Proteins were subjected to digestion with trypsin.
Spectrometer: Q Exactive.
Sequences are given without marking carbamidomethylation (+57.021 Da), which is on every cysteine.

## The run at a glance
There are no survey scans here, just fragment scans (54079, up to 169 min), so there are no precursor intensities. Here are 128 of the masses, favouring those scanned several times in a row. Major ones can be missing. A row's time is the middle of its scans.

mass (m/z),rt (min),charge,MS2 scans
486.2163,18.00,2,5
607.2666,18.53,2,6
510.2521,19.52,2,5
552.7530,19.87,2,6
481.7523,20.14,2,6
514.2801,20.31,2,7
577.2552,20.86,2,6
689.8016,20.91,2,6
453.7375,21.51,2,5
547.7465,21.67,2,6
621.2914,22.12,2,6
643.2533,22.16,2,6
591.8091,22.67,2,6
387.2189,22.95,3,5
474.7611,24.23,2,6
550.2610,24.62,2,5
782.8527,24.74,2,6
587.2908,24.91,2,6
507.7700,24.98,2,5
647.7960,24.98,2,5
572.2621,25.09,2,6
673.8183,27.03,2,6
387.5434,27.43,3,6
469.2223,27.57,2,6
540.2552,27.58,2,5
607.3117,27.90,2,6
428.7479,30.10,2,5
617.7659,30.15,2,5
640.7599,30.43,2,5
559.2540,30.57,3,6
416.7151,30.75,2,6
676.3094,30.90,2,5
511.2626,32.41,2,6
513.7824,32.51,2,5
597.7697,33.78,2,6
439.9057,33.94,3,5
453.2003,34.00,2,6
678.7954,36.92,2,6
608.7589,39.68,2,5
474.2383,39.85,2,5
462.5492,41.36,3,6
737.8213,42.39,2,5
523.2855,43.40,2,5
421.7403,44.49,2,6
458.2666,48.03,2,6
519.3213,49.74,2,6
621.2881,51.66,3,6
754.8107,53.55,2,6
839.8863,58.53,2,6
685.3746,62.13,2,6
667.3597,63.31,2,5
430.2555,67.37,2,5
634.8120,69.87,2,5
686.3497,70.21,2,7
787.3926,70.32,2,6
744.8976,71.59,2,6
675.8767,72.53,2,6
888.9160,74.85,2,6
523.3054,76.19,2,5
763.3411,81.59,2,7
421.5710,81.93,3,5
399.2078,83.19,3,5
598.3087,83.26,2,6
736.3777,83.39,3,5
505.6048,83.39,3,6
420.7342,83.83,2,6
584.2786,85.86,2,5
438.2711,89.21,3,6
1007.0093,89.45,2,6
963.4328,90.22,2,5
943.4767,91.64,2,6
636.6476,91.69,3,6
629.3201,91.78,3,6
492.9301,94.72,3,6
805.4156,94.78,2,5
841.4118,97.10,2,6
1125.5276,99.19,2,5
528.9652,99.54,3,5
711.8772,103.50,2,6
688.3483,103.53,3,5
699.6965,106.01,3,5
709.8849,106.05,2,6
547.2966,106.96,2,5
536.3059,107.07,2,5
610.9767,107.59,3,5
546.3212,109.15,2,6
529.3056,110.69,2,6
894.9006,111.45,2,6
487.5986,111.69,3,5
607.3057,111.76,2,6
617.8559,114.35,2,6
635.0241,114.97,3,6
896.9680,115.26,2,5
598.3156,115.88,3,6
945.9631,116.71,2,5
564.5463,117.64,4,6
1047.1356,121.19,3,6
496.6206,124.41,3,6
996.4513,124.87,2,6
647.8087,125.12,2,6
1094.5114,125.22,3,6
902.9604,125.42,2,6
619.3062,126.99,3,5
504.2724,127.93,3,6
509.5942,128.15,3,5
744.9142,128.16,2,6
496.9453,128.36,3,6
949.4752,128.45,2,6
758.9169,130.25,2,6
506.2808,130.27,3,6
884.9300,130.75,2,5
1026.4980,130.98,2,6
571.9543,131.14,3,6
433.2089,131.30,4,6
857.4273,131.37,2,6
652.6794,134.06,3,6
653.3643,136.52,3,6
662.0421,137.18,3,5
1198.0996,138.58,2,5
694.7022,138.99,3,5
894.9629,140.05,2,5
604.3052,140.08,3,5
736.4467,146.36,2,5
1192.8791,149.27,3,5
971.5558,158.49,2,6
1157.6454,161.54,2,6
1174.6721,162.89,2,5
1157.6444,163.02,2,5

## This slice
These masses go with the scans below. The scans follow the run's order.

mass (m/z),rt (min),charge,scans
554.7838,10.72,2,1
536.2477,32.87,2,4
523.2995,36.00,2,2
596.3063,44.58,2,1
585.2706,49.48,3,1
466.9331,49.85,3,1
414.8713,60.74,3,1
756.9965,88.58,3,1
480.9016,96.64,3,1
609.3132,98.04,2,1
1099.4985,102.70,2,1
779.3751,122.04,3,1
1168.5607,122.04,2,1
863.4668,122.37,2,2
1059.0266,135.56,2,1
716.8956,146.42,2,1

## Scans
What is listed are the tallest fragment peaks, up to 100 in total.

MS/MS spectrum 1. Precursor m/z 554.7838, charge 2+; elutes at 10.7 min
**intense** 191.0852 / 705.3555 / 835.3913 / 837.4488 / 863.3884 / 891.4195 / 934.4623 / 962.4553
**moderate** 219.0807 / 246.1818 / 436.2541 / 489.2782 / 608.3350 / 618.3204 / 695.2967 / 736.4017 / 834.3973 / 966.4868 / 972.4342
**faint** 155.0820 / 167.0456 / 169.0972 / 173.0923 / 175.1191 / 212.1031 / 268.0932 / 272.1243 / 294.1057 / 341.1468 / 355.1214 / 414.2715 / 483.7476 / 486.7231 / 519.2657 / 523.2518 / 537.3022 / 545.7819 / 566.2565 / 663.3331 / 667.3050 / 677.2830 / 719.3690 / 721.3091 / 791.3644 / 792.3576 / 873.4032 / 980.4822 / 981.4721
What it could be: unknown

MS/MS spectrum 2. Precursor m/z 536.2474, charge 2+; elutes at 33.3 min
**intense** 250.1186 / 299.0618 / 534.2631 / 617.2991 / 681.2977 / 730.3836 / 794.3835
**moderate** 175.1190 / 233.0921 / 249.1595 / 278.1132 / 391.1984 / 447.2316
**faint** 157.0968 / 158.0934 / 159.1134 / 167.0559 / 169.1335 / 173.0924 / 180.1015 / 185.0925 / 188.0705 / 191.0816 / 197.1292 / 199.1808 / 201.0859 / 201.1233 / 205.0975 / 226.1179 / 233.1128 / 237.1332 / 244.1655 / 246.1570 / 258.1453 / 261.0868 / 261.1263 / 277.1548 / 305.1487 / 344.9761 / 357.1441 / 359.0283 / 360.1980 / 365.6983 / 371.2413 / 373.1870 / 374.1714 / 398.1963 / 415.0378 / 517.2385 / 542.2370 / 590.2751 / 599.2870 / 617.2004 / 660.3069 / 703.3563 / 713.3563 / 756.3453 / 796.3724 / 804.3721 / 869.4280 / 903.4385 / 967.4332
What it could be: {"NYLM(ox)SSNAR": "99%"}
Identified fragments: 158.0934 is y1-NH3, 175.1190 is y1, 246.1570 is y2, 249.1595 is int(YL-CO), 250.1186 is a2, 261.0868 is b2-NH3, 261.1263 is int(LM(ox)), 277.1548 is int(YL), 278.1132 is b2, 360.1980 is y3, 373.1870 is b3-H2O, 374.1714 is b3-NH3, 391.1984 is b3, 447.2316 is y4, 517.2385 is y5-NH3, 534.2631 is y5, 617.2991 is y6-CH4SO, 681.2977 is y6, 730.3836 is y7-CH4SO, 794.3835 is y7

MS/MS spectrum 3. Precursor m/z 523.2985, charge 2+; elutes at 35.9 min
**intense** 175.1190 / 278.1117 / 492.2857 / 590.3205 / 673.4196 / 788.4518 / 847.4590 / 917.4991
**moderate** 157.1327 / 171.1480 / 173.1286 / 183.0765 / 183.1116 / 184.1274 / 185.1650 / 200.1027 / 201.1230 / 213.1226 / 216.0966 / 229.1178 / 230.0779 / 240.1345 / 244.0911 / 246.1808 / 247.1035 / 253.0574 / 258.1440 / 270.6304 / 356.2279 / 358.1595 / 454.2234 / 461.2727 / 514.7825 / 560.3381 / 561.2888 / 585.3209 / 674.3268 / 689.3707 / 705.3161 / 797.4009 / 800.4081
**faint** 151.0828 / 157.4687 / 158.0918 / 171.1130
What it could be: {"KEDLVSQVK": "99%"}
Identified fragments: 240.1345 is b2-H2O, 246.1808 is y2, 258.1440 is b2, 356.2279 is y3-H2O, 358.1595 is int(EDL), 461.2727 is y4, 514.7825 is p-NH3++, 560.3381 is y5, 585.3209 is b5, 673.4196 is y6, 788.4518 is y7, 800.4081 is b7, 917.4991 is y8

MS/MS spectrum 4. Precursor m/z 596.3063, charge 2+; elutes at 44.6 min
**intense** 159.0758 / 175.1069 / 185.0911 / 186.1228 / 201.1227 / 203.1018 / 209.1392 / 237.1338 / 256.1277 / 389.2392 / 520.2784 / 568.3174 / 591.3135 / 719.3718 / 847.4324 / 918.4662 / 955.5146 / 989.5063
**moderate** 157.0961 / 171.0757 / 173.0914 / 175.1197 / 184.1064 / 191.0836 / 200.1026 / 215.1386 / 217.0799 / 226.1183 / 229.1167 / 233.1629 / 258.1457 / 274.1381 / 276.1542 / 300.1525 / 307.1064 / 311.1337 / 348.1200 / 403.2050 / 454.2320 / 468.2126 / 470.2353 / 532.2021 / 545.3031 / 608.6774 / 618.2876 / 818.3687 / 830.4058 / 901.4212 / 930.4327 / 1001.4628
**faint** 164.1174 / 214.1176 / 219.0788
What it could be: {"TTAAQQAMLEK": "99%"}
Identified fragments: 173.0914 is int(TA), 175.1069 is a2, 185.0911 is b2-H2O, 200.1026 is int(AQ), 203.1018 is b2, 256.1277 is b3-H2O, 258.1457 is y2-H2O, 274.1381 is b3, 276.1542 is y2, 389.2392 is y3, 520.2784 is y4, 591.3135 is y5, 719.3718 is y6, 830.4058 is y7-NH3, 847.4324 is y7, 918.4662 is y8, 989.5063 is y9

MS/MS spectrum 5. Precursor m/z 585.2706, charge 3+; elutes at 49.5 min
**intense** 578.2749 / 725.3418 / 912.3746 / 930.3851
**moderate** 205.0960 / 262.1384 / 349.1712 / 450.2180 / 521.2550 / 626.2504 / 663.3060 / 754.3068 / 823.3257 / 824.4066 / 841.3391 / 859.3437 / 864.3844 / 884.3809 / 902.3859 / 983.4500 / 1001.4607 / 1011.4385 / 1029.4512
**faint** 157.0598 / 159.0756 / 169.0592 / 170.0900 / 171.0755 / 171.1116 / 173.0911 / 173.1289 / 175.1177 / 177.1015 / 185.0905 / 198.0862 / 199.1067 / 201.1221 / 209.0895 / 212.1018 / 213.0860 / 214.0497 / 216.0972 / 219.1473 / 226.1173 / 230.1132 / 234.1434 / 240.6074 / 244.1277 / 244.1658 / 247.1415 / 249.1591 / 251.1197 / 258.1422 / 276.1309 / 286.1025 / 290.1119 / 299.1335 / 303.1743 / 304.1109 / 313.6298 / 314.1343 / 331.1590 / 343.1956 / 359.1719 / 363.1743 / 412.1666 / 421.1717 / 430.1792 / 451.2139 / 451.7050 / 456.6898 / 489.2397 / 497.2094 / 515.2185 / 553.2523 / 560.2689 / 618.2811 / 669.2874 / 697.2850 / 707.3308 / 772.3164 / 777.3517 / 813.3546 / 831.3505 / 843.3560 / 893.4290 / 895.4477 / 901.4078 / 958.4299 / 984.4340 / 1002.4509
What it could be: {"EGGDREAGSAVFGATSDK": "99%"}
Identified fragments: 159.0756 is a2, 169.0592 is b2-H2O, 171.1116 is int(AV), 173.0911 is int(AT), 177.1015 is int(FG-CO), 205.0960 is int(FG), 212.1018 is int(GAT-H2O), 216.0972 is a3, 219.1473 is int(VF-CO), 230.1132 is int(GAT), 244.1277 is y2-H2O, 247.1415 is int(VF), 258.1422 is int(SAV), 262.1384 is y2, 276.1309 is int(FGA), 286.1025 is int(TSD-H2O), 304.1109 is int(TSD), 313.6298 is b6-H2O++, 331.1590 is y3-H2O, 349.1712 is y3, 363.1743 is y7++, 421.1717 is b9-H2O++, 430.1792 is b9++, 450.2180 is y4, 456.6898 is b10-H2O++, 497.2094 is b5-H2O, 515.2185 is b5, 521.2550 is y5, 560.2689 is y6-H2O, 578.2749 is y6, 626.2504 is b6-H2O, 697.2850 is b7-H2O, 707.3308 is y7-H2O, 725.3418 is y7, 754.3068 is b8-H2O, 772.3164 is b8, 824.4066 is y8, 831.3505 is a9, 841.3391 is b9-H2O, 859.3437 is b9, 895.4477 is y9, 902.3859 is a10, 912.3746 is b10-H2O, 930.3851 is b10, 1001.4607 is a11, 1011.4385 is b11-H2O, 1029.4512 is b11

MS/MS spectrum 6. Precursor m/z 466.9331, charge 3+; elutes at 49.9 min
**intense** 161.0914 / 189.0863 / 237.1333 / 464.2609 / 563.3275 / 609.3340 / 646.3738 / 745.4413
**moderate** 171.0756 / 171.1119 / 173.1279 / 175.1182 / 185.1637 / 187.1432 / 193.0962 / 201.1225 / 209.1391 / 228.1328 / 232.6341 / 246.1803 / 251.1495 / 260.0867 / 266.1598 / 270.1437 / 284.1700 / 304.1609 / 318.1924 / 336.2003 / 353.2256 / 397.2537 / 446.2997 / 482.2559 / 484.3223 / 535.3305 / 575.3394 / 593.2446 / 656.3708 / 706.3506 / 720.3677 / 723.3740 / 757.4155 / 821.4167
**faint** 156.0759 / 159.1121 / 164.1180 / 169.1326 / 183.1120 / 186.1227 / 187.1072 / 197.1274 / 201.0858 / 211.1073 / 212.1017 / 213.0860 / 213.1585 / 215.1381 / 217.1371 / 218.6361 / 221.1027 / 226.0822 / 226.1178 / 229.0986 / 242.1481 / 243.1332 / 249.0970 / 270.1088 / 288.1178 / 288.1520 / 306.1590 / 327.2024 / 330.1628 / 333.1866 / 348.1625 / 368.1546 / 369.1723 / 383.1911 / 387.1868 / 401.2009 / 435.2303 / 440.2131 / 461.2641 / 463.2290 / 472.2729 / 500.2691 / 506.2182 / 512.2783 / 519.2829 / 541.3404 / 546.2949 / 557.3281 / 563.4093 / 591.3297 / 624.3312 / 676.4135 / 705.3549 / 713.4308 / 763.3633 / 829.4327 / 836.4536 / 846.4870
What it could be: {"HVVQVINPDLHK": "99%"}
Identified fragments: 209.1391 is a2, 232.6341 is b4++, 237.1333 is b2, 266.1598 is y2-H2O, 284.1700 is y2, 318.1924 is b3-H2O, 327.2024 is int(VVQ), 336.2003 is b3, 397.2537 is y3, 440.2131 is int(INPD), 461.2641 is p-NH3+++, 463.2290 is int(PDLH), 464.2609 is b4, 512.2783 is y4, 535.3305 is a5, 546.2949 is b5-NH3, 563.3275 is b5, 591.3297 is y5-H2O, 609.3340 is y5, 676.4135 is b6, 705.3549 is y6-H2O, 706.3506 is y6-NH3, 723.3740 is y6, 836.4536 is y7

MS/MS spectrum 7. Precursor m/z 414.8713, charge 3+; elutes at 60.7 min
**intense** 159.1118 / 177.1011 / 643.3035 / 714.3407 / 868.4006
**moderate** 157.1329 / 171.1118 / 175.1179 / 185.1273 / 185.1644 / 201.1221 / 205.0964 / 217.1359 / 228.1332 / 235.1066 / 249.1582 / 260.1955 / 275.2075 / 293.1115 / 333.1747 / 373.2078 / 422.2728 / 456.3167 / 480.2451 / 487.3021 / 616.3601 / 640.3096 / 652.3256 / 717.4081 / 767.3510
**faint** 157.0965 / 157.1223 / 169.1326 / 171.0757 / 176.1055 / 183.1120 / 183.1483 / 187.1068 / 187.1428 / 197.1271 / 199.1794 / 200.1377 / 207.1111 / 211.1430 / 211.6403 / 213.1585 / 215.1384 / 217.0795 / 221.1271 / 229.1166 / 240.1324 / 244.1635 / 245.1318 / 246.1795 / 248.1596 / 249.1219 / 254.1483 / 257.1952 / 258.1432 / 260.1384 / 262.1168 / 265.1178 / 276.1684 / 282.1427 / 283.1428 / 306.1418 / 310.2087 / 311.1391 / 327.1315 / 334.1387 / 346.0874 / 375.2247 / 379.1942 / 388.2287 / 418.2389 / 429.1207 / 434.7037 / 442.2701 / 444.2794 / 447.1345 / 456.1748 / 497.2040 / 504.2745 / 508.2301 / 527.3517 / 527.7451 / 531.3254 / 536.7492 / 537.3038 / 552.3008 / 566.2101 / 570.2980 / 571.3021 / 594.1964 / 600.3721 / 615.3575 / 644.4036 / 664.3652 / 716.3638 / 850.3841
What it could be: {"AVGFTDDDFKK": "99%"}
Identified fragments: 171.1118 is b2, 200.1377 is a3, 211.6403 is y3++, 228.1332 is b3, 257.1952 is y2-H2O, 275.2075 is y2, 422.2728 is y3, 434.7037 is y7++, 527.7451 is y9-H2O++, 536.7492 is y9++, 537.3038 is y4, 652.3256 is y5, 767.3510 is y6, 850.3841 is y7-H2O, 868.4006 is y7

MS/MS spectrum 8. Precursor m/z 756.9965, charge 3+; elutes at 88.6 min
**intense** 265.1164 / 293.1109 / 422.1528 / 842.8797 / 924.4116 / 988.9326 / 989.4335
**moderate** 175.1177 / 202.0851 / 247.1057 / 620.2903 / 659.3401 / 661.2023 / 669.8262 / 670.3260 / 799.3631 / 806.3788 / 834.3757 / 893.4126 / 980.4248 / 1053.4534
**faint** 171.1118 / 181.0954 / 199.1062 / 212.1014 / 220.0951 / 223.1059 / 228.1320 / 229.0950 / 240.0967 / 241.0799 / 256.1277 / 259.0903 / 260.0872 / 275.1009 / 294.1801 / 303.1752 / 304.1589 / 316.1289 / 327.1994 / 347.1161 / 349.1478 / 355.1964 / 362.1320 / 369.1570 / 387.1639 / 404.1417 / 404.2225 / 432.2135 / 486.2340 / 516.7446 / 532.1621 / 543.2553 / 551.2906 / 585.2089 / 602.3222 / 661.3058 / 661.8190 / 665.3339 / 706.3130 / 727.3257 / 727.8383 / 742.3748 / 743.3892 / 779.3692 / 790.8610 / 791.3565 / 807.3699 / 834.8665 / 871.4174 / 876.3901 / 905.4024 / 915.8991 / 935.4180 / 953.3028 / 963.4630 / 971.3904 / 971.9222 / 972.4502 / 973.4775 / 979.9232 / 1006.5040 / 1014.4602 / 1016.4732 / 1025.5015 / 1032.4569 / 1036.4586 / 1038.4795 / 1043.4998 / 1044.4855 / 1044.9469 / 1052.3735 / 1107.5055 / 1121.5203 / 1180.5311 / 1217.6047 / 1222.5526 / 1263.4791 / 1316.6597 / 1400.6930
What it could be: {"YEEYSSGDVPNLNNNFTQR and a sodium ion in place of a proton (+21.982 Da), position not fixed by the fragments": "90%"}
Identified fragments: 175.1177 is y1, 212.1014 is int(PN), 228.1320 is int(NL), 241.0799 is int(EE-H2O), 259.0903 is int(EE), 265.1164 is a2, 275.1009 is b2-H2O, 293.1109 is b2, 303.1752 is y2, 404.1417 is b3-H2O, 404.2225 is y3, 422.1528 is b3, 551.2906 is y4, 585.2089 is b4, 665.3339 is y5, 779.3692 is y6, 799.3631 is y14++, 842.8797 is y15++, 876.3901 is y7-NH3, 893.4126 is y7, 915.8991 is y16-NH3++, 924.4116 is y16++, 953.3028 is b8, 979.9232 is y17-H2O++, 980.4248 is y17-NH3++, 988.9326 is y17++, 989.4335 is y17++ iso1, 1006.5040 is y8, 1044.9469 is y18-NH3++, 1052.3735 is b9, 1053.4534 is y18++, 1263.4791 is b11, 1316.6597 is y11

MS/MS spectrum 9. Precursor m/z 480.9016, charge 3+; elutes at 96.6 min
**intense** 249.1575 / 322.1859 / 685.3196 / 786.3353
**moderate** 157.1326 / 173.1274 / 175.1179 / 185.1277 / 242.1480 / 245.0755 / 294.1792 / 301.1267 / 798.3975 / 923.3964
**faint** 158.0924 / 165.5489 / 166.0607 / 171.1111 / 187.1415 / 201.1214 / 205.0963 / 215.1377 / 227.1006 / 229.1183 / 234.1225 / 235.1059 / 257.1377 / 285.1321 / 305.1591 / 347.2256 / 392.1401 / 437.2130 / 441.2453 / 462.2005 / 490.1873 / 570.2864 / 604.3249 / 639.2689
What it could be: {"IAGIYHFSDDFR": "99%"}
Identified fragments: 157.1326 is a2, 158.0924 is y1-NH3, 171.1111 is int(GI), 175.1179 is y1, 185.1277 is b2, 235.1059 is int(FS), 242.1480 is b3, 257.1377 is int(HF-CO), 285.1321 is int(HF), 301.1267 is int(YH), 305.1591 is y2-NH3, 322.1859 is y2, 437.2130 is y3, 462.2005 is y7++, 639.2689 is y5, 786.3353 is y6, 923.3964 is y7

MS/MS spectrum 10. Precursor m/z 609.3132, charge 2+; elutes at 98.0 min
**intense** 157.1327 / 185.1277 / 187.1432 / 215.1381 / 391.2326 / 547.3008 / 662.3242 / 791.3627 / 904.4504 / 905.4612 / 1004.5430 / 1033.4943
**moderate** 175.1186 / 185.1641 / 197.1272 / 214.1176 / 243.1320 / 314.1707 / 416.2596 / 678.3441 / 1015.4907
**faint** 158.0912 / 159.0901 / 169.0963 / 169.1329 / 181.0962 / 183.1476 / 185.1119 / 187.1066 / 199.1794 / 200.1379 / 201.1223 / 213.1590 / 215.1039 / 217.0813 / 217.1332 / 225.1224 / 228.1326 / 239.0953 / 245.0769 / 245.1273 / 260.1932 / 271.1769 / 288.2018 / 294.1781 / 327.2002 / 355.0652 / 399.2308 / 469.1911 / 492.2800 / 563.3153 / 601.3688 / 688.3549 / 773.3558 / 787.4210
What it could be: {"ALEIEDMQLR": "99%"}
Identified fragments: 157.1327 is a2, 158.0912 is y1-NH3, 175.1186 is y1, 185.1277 is b2, 215.1381 is int(LE-CO), 217.0813 is int(ED-CO), 225.1224 is int(LE-H2O), 243.1320 is int(LE), 245.0769 is int(ED), 271.1769 is y2-NH3, 288.2018 is y2, 314.1707 is b3, 399.2308 is y3-NH3, 416.2596 is y3, 547.3008 is y4, 662.3242 is y5, 773.3558 is y6-H2O, 791.3627 is y6, 904.4504 is y7, 905.4612 is y7 iso1, 1015.4907 is y8-H2O, 1033.4943 is y8

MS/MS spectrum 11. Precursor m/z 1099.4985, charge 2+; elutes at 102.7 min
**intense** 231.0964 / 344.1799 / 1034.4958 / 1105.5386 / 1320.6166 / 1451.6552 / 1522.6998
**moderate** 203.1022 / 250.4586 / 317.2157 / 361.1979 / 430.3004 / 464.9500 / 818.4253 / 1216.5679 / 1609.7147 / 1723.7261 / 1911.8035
What it could be: {"TELMNSAMSQASEGSDELGIK": "99%"}
Identified fragments: 203.1022 is a2, 231.0964 is b2, 317.2157 is y3, 344.1799 is b3, 430.3004 is y4, 818.4253 is y8, 1034.4958 is y10, 1105.5386 is y11, 1216.5679 is y12-NH3, 1320.6166 is y13, 1451.6552 is y14, 1522.6998 is y15, 1609.7147 is y16

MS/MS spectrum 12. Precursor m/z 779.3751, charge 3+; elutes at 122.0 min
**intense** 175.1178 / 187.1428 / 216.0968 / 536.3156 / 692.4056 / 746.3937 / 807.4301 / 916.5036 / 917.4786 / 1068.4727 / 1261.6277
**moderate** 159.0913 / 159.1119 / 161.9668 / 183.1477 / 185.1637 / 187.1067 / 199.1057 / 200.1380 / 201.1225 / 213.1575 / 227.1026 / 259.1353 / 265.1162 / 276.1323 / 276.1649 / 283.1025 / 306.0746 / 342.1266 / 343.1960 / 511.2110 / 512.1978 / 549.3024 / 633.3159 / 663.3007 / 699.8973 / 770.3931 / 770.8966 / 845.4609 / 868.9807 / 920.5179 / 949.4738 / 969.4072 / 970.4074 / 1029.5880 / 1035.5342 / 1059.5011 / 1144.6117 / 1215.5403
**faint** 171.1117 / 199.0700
What it could be: {"TNIDGFQANNPEDLDGVFITR": "90%"}
Identified fragments: 175.1178 is y1, 199.0700 is b2-NH3, 216.0968 is b2, 259.1353 is y2-NH3, 276.1649 is y2, 342.1266 is int(PED), 536.3156 is y4, 692.4056 is y6, 807.4301 is y7, 920.5179 is y8, 1035.5342 is y9, 1261.6277 is y11

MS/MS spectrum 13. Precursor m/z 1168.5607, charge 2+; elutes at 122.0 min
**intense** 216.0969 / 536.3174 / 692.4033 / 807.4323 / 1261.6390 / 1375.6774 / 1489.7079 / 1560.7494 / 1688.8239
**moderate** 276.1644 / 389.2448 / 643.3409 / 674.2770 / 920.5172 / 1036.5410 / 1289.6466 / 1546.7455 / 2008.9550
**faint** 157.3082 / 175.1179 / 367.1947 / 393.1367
The same neutral mass as scan 12, in a different charge state and at about the same time. Recurring here: that scan's b2, y1, y2, y4, y6, y7, y8 and y11.
What it could be: {"TNIDGFQANNPEDLDGVFITR": "99%"}
Identified fragments: 175.1179 is y1, 216.0969 is b2, 276.1644 is y2, 389.2448 is y3, 536.3174 is y4, 692.4033 is y6, 807.4323 is y7, 920.5172 is y8, 1261.6390 is y11, 1375.6774 is y12, 1489.7079 is y13, 1560.7494 is y14, 1688.8239 is y15

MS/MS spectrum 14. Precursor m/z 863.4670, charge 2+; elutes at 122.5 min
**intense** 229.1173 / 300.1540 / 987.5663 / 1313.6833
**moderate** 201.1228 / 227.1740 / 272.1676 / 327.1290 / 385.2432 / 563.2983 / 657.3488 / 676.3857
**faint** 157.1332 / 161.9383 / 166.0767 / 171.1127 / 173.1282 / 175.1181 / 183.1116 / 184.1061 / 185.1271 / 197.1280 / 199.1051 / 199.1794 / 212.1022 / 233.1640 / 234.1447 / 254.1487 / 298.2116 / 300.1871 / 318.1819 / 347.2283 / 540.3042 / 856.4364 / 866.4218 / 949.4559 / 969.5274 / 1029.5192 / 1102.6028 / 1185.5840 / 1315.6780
What it could be: {"IIALETDIAQAQWPR as its M+1 isotope": "70%"}
Identified fragments: 175.1181 is y1, 199.1794 is a2, 227.1740 is b2, 272.1676 is y2, 298.2116 is b3, 657.3488 is y5, 856.4364 is y7, 969.5274 is y8, 1185.5840 is y10

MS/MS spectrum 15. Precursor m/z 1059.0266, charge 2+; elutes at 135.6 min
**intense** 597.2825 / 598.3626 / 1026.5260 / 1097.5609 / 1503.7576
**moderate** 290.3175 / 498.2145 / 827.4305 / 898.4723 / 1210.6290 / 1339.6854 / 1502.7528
What it could be: {"DDLATVYELAQANDPIVNR": "90%"}
Identified fragments: 498.2145 is b5-H2O, 597.2825 is b6-H2O, 598.3626 is y5, 827.4305 is y7, 898.4723 is y8, 1026.5260 is y9, 1097.5609 is y10, 1339.6854 is y12, 1502.7528 is y13

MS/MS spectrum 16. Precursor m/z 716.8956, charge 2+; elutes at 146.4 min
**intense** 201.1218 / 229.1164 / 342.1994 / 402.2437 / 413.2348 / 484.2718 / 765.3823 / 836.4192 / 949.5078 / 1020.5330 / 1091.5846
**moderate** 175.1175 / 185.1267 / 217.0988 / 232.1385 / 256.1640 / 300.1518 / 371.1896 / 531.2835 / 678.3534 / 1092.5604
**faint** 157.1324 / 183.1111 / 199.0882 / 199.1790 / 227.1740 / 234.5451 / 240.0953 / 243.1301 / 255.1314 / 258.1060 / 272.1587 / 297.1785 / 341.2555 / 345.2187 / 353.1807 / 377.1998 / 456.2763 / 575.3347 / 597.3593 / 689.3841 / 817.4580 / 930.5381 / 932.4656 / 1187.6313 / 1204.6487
What it could be: {"DILAALASFEGIGR": "99%"}
Identified fragments: 157.1324 is int(LA-CO), 175.1175 is y1, 185.1267 is int(LA), 199.1790 is int(IL-CO), 201.1218 is a2, 227.1740 is int(IL), 229.1164 is b2, 232.1385 is y2, 256.1640 is int(LAA), 272.1587 is int(LAS), 300.1518 is int(EGI), 342.1994 is b3, 345.2187 is y3, 402.2437 is y4, 413.2348 is b4, 456.2763 is a5, 484.2718 is b5, 531.2835 is y5, 597.3593 is b6, 678.3534 is y6, 765.3823 is y7, 836.4192 is y8, 932.4656 is y9-NH3, 949.5078 is y9, 1020.5330 is y10, 1091.5846 is y11, 1187.6313 is y12-NH3, 1204.6487 is y12

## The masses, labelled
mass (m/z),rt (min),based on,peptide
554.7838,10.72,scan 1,unknown
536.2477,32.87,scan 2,NYLM(ox)SSNAR
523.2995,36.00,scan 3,KEDLVSQVK
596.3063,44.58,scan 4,TTAAQQAMLEK
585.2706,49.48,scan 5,EGGDREAGSAVFGATSDK
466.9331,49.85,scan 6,HVVQVINPDLHK
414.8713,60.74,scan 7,AVGFTDDDFKK
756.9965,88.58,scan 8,YEEYSSGDVPNLNNNFTQR + a sodium ion in place of a proton (+21.982 Da) (site open)
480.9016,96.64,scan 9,IAGIYHFSDDFR
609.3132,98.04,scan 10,ALEIEDMQLR
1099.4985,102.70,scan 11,TELMNSAMSQASEGSDELGIK
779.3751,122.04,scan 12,TNIDGFQANNPEDLDGVFITR
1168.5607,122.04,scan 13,TNIDGFQANNPEDLDGVFITR
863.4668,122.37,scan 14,IIALETDIAQAQWPR as its M+1 isotope (uncertain)
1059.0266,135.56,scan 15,DDLATVYELAQANDPIVNR
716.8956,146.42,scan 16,DILAALASFEGIGR